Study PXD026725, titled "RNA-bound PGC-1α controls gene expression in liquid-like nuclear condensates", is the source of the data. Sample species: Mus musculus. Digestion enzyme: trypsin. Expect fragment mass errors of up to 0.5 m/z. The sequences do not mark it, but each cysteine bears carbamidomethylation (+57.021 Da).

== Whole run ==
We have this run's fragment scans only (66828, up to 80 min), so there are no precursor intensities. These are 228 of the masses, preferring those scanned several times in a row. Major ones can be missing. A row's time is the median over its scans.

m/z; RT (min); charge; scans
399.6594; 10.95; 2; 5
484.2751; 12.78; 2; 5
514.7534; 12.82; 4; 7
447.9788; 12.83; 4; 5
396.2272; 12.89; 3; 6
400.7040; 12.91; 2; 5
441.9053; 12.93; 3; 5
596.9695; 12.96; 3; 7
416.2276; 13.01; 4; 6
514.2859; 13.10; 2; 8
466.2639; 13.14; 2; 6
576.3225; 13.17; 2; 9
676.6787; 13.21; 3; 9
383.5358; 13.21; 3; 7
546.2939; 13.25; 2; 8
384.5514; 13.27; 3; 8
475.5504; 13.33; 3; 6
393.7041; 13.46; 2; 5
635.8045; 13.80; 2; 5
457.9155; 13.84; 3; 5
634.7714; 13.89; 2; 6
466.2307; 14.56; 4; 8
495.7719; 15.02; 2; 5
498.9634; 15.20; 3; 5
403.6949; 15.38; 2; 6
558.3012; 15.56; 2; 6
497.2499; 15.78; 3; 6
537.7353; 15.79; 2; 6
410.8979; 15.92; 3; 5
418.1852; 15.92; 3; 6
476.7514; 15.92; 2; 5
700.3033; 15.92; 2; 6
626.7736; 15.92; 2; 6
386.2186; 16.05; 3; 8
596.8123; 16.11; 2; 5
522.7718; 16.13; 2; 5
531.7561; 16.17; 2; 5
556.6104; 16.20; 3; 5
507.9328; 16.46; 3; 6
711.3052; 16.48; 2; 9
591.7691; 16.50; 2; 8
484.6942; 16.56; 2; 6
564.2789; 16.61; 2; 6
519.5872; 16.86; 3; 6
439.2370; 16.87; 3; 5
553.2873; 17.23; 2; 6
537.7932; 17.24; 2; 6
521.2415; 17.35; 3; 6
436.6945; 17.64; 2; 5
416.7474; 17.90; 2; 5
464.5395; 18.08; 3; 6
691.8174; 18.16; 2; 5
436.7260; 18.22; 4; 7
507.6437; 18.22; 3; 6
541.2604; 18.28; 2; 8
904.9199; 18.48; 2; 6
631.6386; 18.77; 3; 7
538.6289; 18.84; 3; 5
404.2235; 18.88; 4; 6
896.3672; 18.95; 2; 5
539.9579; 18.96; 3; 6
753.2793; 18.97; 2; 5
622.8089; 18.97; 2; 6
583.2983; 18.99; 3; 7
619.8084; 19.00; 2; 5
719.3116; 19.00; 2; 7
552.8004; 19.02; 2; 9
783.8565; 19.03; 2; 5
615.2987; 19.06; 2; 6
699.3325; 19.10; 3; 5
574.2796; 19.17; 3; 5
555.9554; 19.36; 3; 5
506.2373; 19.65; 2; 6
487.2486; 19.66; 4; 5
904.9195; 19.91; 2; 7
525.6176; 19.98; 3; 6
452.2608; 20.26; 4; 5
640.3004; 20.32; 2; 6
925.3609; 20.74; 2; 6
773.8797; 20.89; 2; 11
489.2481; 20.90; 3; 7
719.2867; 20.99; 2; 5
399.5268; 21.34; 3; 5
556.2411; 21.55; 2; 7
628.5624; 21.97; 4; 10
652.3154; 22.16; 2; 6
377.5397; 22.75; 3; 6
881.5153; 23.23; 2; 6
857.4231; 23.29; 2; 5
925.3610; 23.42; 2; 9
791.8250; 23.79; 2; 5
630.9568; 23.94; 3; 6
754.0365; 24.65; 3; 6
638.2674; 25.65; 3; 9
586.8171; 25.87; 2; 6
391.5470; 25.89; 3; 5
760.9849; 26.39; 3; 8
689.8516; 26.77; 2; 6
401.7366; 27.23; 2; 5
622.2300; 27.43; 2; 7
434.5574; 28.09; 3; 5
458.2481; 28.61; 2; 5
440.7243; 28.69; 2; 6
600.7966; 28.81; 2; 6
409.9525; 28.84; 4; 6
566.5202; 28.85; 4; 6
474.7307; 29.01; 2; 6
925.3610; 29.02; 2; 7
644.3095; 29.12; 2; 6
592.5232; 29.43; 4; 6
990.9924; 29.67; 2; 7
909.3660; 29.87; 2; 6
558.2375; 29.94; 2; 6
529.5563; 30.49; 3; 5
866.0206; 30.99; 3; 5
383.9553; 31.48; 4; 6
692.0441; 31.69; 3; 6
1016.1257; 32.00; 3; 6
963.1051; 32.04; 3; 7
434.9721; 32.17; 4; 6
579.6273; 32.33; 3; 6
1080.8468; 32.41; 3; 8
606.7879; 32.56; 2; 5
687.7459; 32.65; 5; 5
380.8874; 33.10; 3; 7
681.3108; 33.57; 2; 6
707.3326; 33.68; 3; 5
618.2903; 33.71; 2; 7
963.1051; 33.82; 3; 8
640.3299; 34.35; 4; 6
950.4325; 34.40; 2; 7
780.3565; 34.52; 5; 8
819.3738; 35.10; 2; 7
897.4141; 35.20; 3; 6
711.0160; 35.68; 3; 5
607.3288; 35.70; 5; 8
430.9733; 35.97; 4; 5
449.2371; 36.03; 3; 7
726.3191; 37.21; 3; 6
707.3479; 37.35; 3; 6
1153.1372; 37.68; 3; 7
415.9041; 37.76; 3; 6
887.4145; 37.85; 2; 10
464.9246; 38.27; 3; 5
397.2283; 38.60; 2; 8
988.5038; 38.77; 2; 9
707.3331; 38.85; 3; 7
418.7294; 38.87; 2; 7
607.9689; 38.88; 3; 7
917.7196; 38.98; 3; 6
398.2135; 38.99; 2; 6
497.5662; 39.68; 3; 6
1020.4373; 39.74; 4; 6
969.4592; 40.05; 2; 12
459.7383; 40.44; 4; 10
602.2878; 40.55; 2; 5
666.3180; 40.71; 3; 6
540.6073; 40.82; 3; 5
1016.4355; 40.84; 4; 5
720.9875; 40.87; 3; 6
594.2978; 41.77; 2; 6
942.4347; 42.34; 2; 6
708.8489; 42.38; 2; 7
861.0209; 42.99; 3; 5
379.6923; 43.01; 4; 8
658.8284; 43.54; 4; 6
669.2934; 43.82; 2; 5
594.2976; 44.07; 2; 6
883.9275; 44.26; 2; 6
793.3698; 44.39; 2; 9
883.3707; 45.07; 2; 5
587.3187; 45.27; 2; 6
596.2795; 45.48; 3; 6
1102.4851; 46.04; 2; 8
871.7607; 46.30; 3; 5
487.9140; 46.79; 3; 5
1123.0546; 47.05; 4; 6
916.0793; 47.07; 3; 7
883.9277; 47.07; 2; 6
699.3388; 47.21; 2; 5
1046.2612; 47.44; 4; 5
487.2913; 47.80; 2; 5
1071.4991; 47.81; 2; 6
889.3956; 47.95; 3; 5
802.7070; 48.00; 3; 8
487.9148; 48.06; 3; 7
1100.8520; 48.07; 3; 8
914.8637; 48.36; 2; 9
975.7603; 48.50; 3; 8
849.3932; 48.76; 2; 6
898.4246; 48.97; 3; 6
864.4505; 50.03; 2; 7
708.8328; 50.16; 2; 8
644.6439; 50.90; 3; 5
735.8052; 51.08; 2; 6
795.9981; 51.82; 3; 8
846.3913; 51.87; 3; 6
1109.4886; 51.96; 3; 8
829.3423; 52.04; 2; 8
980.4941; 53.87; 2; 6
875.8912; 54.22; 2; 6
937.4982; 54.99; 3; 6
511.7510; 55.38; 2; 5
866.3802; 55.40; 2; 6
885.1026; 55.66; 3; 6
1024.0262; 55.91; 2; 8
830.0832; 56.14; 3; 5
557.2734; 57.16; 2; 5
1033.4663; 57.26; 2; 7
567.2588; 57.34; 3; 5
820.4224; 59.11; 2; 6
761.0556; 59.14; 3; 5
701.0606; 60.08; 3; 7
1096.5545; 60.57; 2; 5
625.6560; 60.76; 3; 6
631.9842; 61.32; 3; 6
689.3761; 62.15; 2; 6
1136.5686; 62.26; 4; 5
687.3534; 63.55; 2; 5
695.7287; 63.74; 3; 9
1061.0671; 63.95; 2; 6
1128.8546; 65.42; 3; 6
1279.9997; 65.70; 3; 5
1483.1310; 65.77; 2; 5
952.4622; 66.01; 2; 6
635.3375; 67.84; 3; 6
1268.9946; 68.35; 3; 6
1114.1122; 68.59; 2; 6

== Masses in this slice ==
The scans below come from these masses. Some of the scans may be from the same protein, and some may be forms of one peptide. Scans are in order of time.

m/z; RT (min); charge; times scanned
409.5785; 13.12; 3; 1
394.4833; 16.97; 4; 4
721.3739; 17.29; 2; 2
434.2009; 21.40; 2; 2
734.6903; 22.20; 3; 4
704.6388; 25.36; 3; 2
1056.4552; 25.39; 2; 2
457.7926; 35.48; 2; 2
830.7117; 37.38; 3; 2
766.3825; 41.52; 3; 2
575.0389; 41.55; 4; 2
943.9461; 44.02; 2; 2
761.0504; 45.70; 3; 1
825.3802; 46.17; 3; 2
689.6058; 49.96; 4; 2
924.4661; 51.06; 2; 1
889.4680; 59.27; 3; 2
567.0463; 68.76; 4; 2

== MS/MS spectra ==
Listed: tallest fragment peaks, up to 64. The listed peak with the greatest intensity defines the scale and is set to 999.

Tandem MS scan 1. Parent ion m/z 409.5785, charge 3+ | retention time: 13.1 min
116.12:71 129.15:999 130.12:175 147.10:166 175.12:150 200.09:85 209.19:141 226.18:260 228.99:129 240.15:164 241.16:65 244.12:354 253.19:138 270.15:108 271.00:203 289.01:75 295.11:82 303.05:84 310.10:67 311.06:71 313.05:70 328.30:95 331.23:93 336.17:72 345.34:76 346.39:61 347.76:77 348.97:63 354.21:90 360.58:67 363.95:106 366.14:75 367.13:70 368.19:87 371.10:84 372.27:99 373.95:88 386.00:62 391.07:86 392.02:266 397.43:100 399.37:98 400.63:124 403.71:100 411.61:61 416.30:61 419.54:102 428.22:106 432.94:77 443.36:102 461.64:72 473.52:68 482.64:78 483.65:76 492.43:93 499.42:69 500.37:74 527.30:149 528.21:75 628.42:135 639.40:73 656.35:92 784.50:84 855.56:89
Proposed sequence: LREQEKAKPK (very high, 99%)
Ions assigned:
| m/z | ion |
|---|---|
| 129.15 | y1-H2O |
| 147.10 | y1 |
| 200.09 | b3(2+) |
| 226.18 | y2-H2O |
| 244.12 | y2 |
| 253.19 | b2-NH3 |
| 270.15 | b2 |
| 354.21 | y3-H2O |
| 372.27 | y3 |
| 399.37 | b3 |
| 403.71 | parent-H2O(3+) |
| 428.22 | b7(2+) |
| 443.36 | y4 |
| 492.43 | b8(2+) |
| 527.30 | b4 |
| 656.35 | b5 |
| 784.50 | b6 |
| 855.56 | b7 |

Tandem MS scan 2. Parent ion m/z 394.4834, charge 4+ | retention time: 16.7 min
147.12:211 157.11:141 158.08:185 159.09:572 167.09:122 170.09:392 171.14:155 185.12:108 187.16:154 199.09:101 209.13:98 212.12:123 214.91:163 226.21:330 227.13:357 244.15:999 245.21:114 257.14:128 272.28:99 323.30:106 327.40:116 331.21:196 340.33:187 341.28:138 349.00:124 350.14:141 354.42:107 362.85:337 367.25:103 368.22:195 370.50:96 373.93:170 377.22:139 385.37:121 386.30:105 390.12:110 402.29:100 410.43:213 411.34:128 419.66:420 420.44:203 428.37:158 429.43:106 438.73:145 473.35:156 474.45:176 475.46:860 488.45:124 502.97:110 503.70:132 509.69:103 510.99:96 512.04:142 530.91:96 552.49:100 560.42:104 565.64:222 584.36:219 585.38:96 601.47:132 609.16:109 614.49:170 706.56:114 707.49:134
Proposed sequence: SRPQVRPKPTPSPK (very high, 99%)
Ions assigned:
| m/z | ion |
|---|---|
| 147.12 | y1 |
| 226.21 | y2-H2O |
| 227.13 | b2-NH3 or y2-NH3 |
| 244.15 | y2 or b2 |
| 331.21 | y3 |
| 362.85 | b6(2+) |
| 475.46 | b8(2+) |

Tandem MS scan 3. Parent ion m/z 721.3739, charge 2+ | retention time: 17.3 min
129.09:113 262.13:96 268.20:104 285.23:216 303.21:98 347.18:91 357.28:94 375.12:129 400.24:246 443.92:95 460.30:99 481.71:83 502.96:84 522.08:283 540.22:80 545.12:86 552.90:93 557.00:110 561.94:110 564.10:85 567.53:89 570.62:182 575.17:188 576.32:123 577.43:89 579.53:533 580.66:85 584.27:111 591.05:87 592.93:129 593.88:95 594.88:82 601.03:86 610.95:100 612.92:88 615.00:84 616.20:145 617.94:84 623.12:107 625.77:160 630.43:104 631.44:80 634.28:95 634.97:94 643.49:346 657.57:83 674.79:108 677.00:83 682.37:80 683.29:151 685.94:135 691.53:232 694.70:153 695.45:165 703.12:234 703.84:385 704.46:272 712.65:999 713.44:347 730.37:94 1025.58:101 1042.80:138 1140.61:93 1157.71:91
Proposed sequence: QRN(+0.98)GVRPSHFSR (very high, 99%)
Ions assigned:
| m/z | ion |
|---|---|
| 262.13 | y2 |
| 268.20 | b2-NH3 |
| 285.23 | b2 |
| 400.24 | b3 |
| 443.92 | y7(2+) |
| 522.08 | y9(2+) |
| 579.53 | y10(2+) |
| 657.57 | y11(2+) |
| 695.45 | b6-NH3 |
| 712.65 | parent-H2O(2+) |
| 730.37 | y6 |
| 1042.80 | y9 |
| 1157.71 | y10 |

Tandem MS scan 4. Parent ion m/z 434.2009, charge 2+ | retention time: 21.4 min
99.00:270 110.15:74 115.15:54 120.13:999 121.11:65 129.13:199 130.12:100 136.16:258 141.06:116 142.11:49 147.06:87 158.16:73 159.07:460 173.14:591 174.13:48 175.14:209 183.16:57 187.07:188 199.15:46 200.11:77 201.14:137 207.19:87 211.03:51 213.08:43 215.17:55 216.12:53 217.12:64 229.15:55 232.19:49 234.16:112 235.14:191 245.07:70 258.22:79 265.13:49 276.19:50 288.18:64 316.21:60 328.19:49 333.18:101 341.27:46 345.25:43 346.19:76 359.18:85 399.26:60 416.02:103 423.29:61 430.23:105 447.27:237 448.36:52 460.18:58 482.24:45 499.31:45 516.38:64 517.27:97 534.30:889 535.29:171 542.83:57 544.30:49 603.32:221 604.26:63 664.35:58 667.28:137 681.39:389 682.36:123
Proposed sequence: DAFSNTGR (very high, 99%)
Ions assigned:
| m/z | ion |
|---|---|
| 120.13 | imm F |
| 158.16 | y1-NH3 |
| 159.07 | a2 |
| 175.14 | y1 |
| 187.07 | b2 |
| 232.19 | y2 |
| 333.18 | y3 |
| 430.23 | y4-NH3 |
| 447.27 | y4 |
| 448.36 | y4 M+1 |
| 516.38 | y5-H2O |
| 517.27 | b5-H2O or y5-NH3 |
| 534.30 | y5 |
| 535.29 | b5 |
| 664.35 | y6-NH3 |
| 681.39 | y6 |
| 682.36 | y6 M+1 |

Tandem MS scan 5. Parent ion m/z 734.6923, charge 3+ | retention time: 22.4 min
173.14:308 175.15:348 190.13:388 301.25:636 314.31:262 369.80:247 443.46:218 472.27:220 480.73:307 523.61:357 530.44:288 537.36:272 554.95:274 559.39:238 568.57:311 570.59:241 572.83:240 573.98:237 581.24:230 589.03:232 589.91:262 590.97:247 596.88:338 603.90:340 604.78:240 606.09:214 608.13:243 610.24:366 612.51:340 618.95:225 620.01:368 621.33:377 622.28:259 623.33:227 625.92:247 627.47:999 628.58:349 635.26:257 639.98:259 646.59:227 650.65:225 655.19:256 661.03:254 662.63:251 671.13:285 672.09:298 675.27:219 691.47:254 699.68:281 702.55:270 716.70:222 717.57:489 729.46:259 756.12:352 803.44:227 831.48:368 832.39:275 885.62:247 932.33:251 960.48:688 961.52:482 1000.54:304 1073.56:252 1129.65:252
Proposed sequence: unknown

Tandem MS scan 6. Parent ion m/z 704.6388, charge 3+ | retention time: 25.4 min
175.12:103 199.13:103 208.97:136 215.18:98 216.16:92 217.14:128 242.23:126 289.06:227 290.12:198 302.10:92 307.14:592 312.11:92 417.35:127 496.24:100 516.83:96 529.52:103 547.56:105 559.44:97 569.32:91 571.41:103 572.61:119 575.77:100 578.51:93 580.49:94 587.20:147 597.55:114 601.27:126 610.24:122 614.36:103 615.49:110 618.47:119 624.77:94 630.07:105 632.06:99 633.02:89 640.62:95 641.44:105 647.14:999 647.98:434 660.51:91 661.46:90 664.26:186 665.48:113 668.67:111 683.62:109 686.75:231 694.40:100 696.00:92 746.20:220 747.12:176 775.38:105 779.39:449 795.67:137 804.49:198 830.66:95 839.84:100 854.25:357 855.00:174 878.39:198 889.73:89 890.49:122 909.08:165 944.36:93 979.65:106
Proposed sequence: DTLSKDDDGNSKESDVVCQ (very high, 99%)
Ions assigned:
| m/z | ion |
|---|---|
| 199.13 | b2-H2O |
| 217.14 | b2 |
| 307.14 | y2 |
| 417.35 | b4 |
| 775.38 | b7 |
| 804.49 | b15(2+) |
| 854.25 | b16(2+) |
| 890.49 | b8 |

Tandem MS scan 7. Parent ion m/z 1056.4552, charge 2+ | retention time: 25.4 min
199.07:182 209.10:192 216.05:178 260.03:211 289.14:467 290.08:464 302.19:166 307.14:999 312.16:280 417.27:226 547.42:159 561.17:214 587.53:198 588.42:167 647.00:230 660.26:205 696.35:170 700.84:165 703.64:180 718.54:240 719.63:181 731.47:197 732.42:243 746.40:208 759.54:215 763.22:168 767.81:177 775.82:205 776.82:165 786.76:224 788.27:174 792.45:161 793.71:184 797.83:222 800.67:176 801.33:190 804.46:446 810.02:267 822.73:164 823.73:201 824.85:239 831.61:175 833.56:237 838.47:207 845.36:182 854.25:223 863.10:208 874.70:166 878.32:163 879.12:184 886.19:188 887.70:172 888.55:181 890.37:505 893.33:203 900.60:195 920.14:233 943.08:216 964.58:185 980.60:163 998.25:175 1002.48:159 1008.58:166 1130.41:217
Same neutral mass as scan 6, in a different charge state and at about the same time. Shared peaks include that scan's b4, b8, b15(2+) and y2.
Proposed sequence: DTLSKDDDGNSKESDVVCQ (very high, 99%)
Ions assigned:
| m/z | ion |
|---|---|
| 199.07 | b2-H2O |
| 289.14 | y2-H2O |
| 302.19 | a3 |
| 307.14 | y2 |
| 312.16 | b3-H2O |
| 417.27 | b4 |
| 660.26 | b6 |
| 804.46 | b15(2+) |
| 890.37 | b8 |
| 964.58 | y8 |
| 1130.41 | b11-H2O |

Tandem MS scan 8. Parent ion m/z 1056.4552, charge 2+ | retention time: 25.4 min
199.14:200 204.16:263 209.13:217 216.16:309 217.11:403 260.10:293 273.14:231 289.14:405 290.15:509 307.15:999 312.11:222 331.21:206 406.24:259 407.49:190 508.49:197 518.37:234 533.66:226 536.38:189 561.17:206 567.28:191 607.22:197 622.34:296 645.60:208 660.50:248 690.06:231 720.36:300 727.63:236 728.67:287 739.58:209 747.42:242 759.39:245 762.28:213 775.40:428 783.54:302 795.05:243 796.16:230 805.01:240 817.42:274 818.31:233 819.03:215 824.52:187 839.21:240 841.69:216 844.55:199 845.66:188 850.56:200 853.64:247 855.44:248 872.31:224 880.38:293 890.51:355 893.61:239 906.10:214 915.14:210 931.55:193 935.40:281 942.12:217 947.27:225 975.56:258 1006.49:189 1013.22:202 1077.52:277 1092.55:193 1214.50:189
Same neutral mass as scan 6, at another charge and at about the same time. Shared peaks include scan 6's b2, b7, b8 and y2.
Proposed sequence: DTLSKDDDGNSKESDVVCQ (high, 90%)
Ions assigned:
| m/z | ion |
|---|---|
| 199.14 | b2-H2O |
| 217.11 | b2 |
| 289.14 | y2-H2O |
| 290.15 | y2-NH3 |
| 307.15 | y2 |
| 312.11 | b3-H2O |
| 406.24 | y3 |
| 660.50 | b6 or y12-H2O(2+) |
| 747.42 | a7 |
| 775.40 | b7 |
| 890.51 | b8 |

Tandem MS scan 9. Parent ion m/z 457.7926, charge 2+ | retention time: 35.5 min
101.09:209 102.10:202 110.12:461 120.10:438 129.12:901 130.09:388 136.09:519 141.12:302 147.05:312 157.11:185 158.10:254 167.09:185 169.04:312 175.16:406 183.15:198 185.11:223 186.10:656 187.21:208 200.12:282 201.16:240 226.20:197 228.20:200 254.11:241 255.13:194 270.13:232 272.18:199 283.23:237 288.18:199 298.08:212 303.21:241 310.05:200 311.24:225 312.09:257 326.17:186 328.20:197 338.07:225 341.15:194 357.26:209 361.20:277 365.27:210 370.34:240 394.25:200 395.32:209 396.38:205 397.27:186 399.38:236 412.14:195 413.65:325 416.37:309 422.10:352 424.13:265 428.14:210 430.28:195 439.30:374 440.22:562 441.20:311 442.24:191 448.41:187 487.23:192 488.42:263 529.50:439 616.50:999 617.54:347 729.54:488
Proposed sequence: GQILSKLR (high, 85%)
Ions assigned:
| m/z | ion |
|---|---|
| 157.11 | y1-H2O |
| 158.10 | a2 or y1-NH3 |
| 175.16 | y1 |
| 186.10 | b2 |
| 288.18 | y2 |
| 365.27 | y6(2+) |
| 394.25 | b4-H2O |
| 416.37 | y3 |
| 616.50 | y5 |
| 617.54 | y5 M+1 |
| 729.54 | y6 |

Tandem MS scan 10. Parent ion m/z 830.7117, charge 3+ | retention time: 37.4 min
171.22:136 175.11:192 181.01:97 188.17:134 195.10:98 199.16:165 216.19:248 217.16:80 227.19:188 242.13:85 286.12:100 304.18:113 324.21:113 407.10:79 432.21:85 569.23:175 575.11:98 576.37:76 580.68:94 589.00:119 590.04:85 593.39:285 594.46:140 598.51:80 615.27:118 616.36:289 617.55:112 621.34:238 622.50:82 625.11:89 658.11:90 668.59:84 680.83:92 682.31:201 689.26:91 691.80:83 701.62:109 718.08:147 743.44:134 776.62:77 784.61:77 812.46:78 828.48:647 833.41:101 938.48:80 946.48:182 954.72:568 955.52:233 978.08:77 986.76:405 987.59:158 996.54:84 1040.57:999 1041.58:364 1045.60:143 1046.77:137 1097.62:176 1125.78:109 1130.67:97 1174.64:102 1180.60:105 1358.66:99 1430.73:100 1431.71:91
Proposed sequence: NTSSEPPEYQLM(+15.99)TGEQIHQER (very high, 99%)
Ions assigned:
| m/z | ion |
|---|---|
| 175.11 | y1 |
| 188.17 | a2 |
| 199.16 | b2-NH3 |
| 216.19 | b2 |
| 286.12 | b3-NH3 or y2-H2O |
| 304.18 | y2 |
| 432.21 | y3 |
| 569.23 | y4 |
| 593.39 | y14(3+) |
| 598.51 | b6-H2O |
| 616.36 | b6 |
| 617.55 | b6 M+1 |
| 658.11 | y16(3+) |
| 682.31 | y5 |
| 743.44 | y12(2+) |
| 776.62 | b14(2+) |
| 986.76 | y16(2+) |
| 996.54 | y8 |
| 1097.62 | y9 |

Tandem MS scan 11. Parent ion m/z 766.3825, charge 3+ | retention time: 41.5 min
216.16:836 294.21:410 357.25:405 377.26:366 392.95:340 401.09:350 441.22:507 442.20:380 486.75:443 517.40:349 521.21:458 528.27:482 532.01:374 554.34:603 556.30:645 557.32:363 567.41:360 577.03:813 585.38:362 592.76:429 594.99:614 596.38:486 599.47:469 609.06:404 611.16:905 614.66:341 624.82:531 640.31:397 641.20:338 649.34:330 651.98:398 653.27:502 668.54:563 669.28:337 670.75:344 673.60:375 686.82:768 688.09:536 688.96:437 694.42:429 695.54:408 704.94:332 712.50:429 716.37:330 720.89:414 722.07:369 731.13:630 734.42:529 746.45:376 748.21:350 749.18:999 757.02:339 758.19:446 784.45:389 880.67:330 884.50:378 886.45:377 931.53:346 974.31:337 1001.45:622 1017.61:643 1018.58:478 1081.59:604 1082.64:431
Proposed sequence: SKAELSEEKVDPTSQNLFM(+15.99)K (high, 90%)
Ions assigned:
| m/z | ion |
|---|---|
| 216.16 | b2 |
| 294.21 | y2 |
| 441.22 | y3 |
| 554.34 | y4 |
| 609.06 | b11(2+) |
| 712.50 | y12(2+) |
| 1081.59 | y9 |
| 1082.64 | y9 M+1 |

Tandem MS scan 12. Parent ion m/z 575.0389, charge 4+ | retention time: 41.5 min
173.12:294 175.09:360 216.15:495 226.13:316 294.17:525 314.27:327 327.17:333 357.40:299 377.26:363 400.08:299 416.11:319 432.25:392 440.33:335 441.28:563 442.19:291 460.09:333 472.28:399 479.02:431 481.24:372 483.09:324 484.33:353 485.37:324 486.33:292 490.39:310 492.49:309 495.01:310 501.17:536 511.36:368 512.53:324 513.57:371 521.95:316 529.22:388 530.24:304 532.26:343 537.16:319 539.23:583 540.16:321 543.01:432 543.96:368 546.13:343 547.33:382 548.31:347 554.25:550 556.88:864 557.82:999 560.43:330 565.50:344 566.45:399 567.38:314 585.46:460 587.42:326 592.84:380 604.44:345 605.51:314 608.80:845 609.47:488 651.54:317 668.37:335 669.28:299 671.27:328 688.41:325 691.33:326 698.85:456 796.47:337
The same neutral mass as scan 11, in a different charge state and at about the same time. Shared peaks include that scan's b2, b11(2+), y2, y3 and y4.
Proposed sequence: SKAELSEEKVDPTSQNLFM(+15.99)K (very high, 99%)
Ions assigned:
| m/z | ion |
|---|---|
| 216.15 | b2 |
| 294.17 | y2 |
| 416.11 | b4 |
| 441.28 | y3 |
| 529.22 | b5 |
| 554.25 | y4 |
| 608.80 | b11(2+) |
| 668.37 | y5 |
| 796.47 | y6 |

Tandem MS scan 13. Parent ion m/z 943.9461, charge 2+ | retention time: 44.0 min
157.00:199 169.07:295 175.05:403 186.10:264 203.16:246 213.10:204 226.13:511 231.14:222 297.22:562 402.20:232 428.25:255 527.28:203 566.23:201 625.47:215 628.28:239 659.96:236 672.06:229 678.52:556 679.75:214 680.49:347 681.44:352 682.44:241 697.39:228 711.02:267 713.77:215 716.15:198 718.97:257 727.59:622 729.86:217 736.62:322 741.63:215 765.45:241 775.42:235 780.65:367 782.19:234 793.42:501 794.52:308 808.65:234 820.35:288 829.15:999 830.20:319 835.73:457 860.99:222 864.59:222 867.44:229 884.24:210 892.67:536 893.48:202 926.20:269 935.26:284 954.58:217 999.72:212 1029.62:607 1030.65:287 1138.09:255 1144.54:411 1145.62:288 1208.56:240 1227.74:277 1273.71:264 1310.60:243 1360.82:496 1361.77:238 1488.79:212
Proposed sequence: TEPAQSEDHVDIYNLR (very high, 99%)
Ions assigned:
| m/z | ion |
|---|---|
| 175.05 | y1 |
| 203.16 | a2 |
| 213.10 | b2-H2O |
| 231.14 | b2 |
| 402.20 | y3 |
| 527.28 | b5 |
| 672.06 | y11-H2O(2+) |
| 678.52 | y5 |
| 775.42 | y6-H2O |
| 780.65 | y13(2+) |
| 793.42 | y6 |
| 794.52 | y6 M+1 |
| 829.15 | y14(2+) |
| 892.67 | y7 |
| 893.48 | y7 M+1 |
| 935.26 | parent-H2O(2+) |
| 1029.62 | y8 |
| 1030.65 | y8 M+1 |
| 1144.54 | y9 |
| 1145.62 | y9 M+1 |
| 1273.71 | y10 |
| 1360.82 | y11 |
| 1361.77 | y11 M+1 |
| 1488.79 | y12 |

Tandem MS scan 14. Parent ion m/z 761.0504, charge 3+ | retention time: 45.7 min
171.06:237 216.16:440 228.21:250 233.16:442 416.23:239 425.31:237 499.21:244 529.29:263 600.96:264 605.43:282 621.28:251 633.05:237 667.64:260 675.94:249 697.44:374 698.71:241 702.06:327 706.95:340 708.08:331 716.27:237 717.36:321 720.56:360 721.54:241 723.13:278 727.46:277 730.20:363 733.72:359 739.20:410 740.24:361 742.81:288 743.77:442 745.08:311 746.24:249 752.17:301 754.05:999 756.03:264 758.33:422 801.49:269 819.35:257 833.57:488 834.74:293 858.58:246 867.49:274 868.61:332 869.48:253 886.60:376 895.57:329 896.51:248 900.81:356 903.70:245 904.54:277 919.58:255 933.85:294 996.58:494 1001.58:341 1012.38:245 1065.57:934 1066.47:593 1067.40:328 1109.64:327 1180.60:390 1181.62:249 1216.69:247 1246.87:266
Against scan 11, this peptide measures about 16.00 Da lighter. Shared peaks include that scan's b2. Shifted by that mass: that scan's y3 to 425.31, y9 to 1065.57.
Proposed sequence: SKAELSEEKVDPTSQNLFMK (high, 90%)
Ions assigned:
| m/z | ion |
|---|---|
| 216.16 | b2 |
| 416.23 | b4 |
| 425.31 | y3 |
| 529.29 | b5 |
| 727.46 | b7-H2O |
| 833.57 | y14(2+) |
| 867.49 | y7 |
| 933.85 | y16(2+) |
| 1065.57 | y9 |
| 1066.47 | y9 M+1 |
| 1180.60 | y10 |
| 1181.62 | y10 M+1 |
| 1216.69 | b11 |

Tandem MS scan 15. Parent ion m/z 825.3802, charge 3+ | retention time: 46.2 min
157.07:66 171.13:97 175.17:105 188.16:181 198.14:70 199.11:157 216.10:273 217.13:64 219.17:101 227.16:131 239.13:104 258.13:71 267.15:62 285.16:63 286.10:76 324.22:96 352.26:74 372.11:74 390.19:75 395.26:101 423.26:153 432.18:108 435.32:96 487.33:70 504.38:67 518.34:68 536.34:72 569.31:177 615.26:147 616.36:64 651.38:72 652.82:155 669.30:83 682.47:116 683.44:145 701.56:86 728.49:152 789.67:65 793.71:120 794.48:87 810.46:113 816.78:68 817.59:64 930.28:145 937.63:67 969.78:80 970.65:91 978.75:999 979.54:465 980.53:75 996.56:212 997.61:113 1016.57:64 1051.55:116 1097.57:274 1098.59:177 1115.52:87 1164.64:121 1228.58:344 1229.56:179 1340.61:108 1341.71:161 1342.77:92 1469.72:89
Relative to scan 10, the neutral mass is about 15.99 Da lighter. The peaks in common include that scan's b2, y1, y3, y4, y5, y8 and y9. Shifted by that mass, divided by the ion's charge: that scan's y16(2+) to 978.75, y16(3+) to 652.82.
Proposed sequence: NTSSEPPEYQLMTGEQIHQER (very high, 99%)
Ions assigned:
| m/z | ion |
|---|---|
| 157.07 | y1-H2O |
| 175.17 | y1 |
| 188.16 | a2 |
| 198.14 | b2-H2O |
| 199.11 | b2-NH3 |
| 216.10 | b2 |
| 372.11 | b4-H2O |
| 390.19 | b4 |
| 432.18 | y3 |
| 569.31 | y4 |
| 652.82 | y16(3+) |
| 682.47 | y5 |
| 810.46 | y6 |
| 930.28 | y15(2+) |
| 978.75 | y16(2+) |
| 996.56 | y8 |
| 997.61 | y8 M+1 |
| 1097.57 | y9 |
| 1098.59 | y9 M+1 |
| 1115.52 | b10-H2O |
| 1228.58 | y10 |
| 1229.56 | y10 M+1 |
| 1341.71 | y11 |
| 1342.77 | y11 M+1 |
| 1469.72 | y12 |

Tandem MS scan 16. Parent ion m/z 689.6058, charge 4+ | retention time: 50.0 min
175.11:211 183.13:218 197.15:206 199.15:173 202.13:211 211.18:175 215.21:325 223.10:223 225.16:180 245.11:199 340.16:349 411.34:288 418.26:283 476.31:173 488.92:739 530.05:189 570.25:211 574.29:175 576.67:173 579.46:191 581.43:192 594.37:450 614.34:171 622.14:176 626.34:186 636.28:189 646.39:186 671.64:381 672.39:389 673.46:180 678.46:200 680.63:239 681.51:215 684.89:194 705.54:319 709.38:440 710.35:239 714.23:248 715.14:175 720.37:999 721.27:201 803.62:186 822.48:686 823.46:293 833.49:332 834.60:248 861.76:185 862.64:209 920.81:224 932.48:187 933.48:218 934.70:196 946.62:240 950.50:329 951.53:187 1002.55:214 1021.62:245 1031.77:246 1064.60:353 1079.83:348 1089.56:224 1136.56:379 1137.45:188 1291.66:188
Proposed sequence: NSGEPLPPKLGPSSPAHSGALDLDGVSR (high, 90%)
Ions assigned:
| m/z | ion |
|---|---|
| 175.11 | y1 |
| 202.13 | b2 |
| 245.11 | y2-NH3 |
| 418.26 | y4 |
| 570.25 | a6 |
| 594.37 | b12(2+) |
| 646.39 | y6 |
| 672.39 | b14-H2O(2+) |
| 720.37 | y22(3+) |
| 833.49 | y17(2+) or y25(3+) |
| 932.48 | b20-H2O(2+) |
| 1002.55 | y10 |
| 1079.83 | y22(2+) |
| 1089.56 | y11 |
| 1136.56 | y23(2+) |

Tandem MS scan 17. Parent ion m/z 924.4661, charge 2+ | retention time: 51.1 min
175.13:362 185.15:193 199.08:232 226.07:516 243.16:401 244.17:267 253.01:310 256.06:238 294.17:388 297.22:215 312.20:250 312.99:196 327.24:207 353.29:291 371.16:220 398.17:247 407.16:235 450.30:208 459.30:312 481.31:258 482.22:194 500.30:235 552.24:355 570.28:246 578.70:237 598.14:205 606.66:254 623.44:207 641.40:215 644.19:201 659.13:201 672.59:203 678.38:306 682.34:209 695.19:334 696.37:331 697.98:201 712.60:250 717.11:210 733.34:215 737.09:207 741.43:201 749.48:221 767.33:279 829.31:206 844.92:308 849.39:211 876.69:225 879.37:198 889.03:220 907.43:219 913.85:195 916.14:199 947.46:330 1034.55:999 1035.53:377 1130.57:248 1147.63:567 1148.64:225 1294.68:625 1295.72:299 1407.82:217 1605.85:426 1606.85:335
Proposed sequence: NQPTLFISTNSGPSAASR (high, 90%)
Ions assigned:
| m/z | ion |
|---|---|
| 175.13 | y1 |
| 226.07 | b2-NH3 |
| 243.16 | b2 |
| 312.20 | a3 |
| 570.28 | y6-H2O |
| 947.46 | y10 |
| 1034.55 | y11 |
| 1035.53 | y11 M+1 |
| 1130.57 | y12-NH3 |
| 1147.63 | y12 |
| 1148.64 | y12 M+1 |
| 1294.68 | y13 |
| 1295.72 | y13 M+1 |
| 1407.82 | y14 |
| 1605.85 | y16 |
| 1606.85 | y16 M+1 |

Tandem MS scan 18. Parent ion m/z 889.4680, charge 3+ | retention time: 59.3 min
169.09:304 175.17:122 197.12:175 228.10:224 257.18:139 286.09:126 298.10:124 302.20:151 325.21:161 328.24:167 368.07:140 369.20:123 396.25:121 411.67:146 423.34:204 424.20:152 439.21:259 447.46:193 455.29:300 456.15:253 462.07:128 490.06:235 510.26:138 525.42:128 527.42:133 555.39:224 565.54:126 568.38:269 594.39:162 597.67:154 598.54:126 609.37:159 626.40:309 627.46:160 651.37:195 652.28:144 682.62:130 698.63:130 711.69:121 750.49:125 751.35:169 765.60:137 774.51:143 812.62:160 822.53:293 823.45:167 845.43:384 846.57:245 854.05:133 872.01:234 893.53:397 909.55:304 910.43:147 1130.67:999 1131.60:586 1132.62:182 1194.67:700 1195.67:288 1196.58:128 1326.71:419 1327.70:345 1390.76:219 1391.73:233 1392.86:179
Proposed sequence: AVQGGAAAPVVGAVQPVPGM(+15.99)PPMPQAPR (low, 45%) or AVQGGAAAPVVGAVQPVPGMPPM(+15.99)PQAPR (low, 45%)
These differ only in where the modification sits.
Ions assigned under the best match:
| m/z | ion |
|---|---|
| 175.17 | y1 |
| 328.24 | a4 |
| 396.25 | b5-NH3 |
| 447.46 | y8(2+) |
| 555.39 | b7 |
| 568.38 | y5 |
| 609.37 | b8-NH3 |
| 626.40 | b8 |
| 627.46 | b8 M+1 |
| 822.53 | b10 |
| 823.45 | b10 M+1 |
| 845.43 | y16(2+) |
| 893.53 | y8 |
| 1130.67 | b14-H2O |
| 1131.60 | b14-H2O M+1 |
| 1194.67 | y11 |
| 1195.67 | y11 M+1 |
| 1390.76 | y13 |
| 1391.73 | y13 M+1 |

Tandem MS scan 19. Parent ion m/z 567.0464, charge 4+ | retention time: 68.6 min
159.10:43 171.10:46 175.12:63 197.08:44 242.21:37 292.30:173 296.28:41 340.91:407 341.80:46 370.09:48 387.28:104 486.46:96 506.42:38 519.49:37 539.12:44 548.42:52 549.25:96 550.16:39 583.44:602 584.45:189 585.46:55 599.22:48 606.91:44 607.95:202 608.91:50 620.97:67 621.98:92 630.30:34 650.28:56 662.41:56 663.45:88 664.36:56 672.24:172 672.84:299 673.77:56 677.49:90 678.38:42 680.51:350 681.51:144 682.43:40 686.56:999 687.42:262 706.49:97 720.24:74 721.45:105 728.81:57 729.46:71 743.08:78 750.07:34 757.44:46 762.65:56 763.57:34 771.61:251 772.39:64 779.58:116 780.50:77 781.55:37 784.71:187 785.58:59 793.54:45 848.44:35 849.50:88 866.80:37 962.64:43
Proposed sequence: LQVGGFEHARSAFGQVRSYR (high, 90%)
Ions assigned:
| m/z | ion |
|---|---|
| 175.12 | y1 |
| 242.21 | b2 |
| 340.91 | y5(2+) |
| 548.42 | b10(2+) |
| 662.41 | y5-H2O |
| 663.45 | y5-NH3 |
| 680.51 | y5 |
| 681.51 | y5 M+1 |
| 729.46 | b14(2+) |
| 793.54 | b15(2+) |
| 848.44 | y7-NH3 |

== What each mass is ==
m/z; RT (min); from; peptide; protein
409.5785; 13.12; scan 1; LREQEKAKPK; Mtif3
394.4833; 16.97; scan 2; SRPQVRPKPTPSPK; Sh3pxd2b
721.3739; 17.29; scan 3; QRN(+0.98)GVRPSHFSR; Rps19
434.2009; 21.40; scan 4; DAFSNTGR; Mtif3
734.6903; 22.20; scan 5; unknown; -
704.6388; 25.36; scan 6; DTLSKDDDGNSKESDVVCQ; Mtif3
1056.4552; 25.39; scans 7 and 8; DTLSKDDDGNSKESDVVCQ; Mtif3
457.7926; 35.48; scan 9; GQILSKLR; -
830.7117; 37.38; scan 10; NTSSEPPEYQLM(+15.99)TGEQIHQER; Mtif3
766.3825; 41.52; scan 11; SKAELSEEKVDPTSQNLFM(+15.99)K; Sh3pxd2b
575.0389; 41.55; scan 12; SKAELSEEKVDPTSQNLFM(+15.99)K; Sh3pxd2b
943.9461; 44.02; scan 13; TEPAQSEDHVDIYNLR; Sh3pxd2b
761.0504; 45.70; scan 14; SKAELSEEKVDPTSQNLFMK; Sh3pxd2b
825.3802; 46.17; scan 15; NTSSEPPEYQLMTGEQIHQER; Mtif3
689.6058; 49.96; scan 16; NSGEPLPPKLGPSSPAHSGALDLDGVSR; Sh3pxd2b
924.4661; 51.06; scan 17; NQPTLFISTNSGPSAASR; Tab2
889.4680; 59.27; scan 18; AVQGGAAAPVVGAVQPVPGM(+15.99)PPMPQAPR (site uncertain); Snrpa
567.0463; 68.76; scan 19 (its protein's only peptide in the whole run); LQVGGFEHARSAFGQVRSYR; Slc25a19 (rests on one peptide)

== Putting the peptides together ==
- Scans 1, 4, 6, 7, 8, 10 and 15: 4 peptides of Translation initiation factor IF-3, mitochondrial (Mtif3, Q9CZD5). These scans cover residues 70-77, 117-137, 140-149 and 258-276 of its 276 residues.
- Scans 2, 11, 12, 13, 14 and 16: 4 peptides of SH3 and PX domain-containing protein 2B (Sh3pxd2b, A2AAY5). These scans cover residues 278-305 and 615-664 of its 908 residues.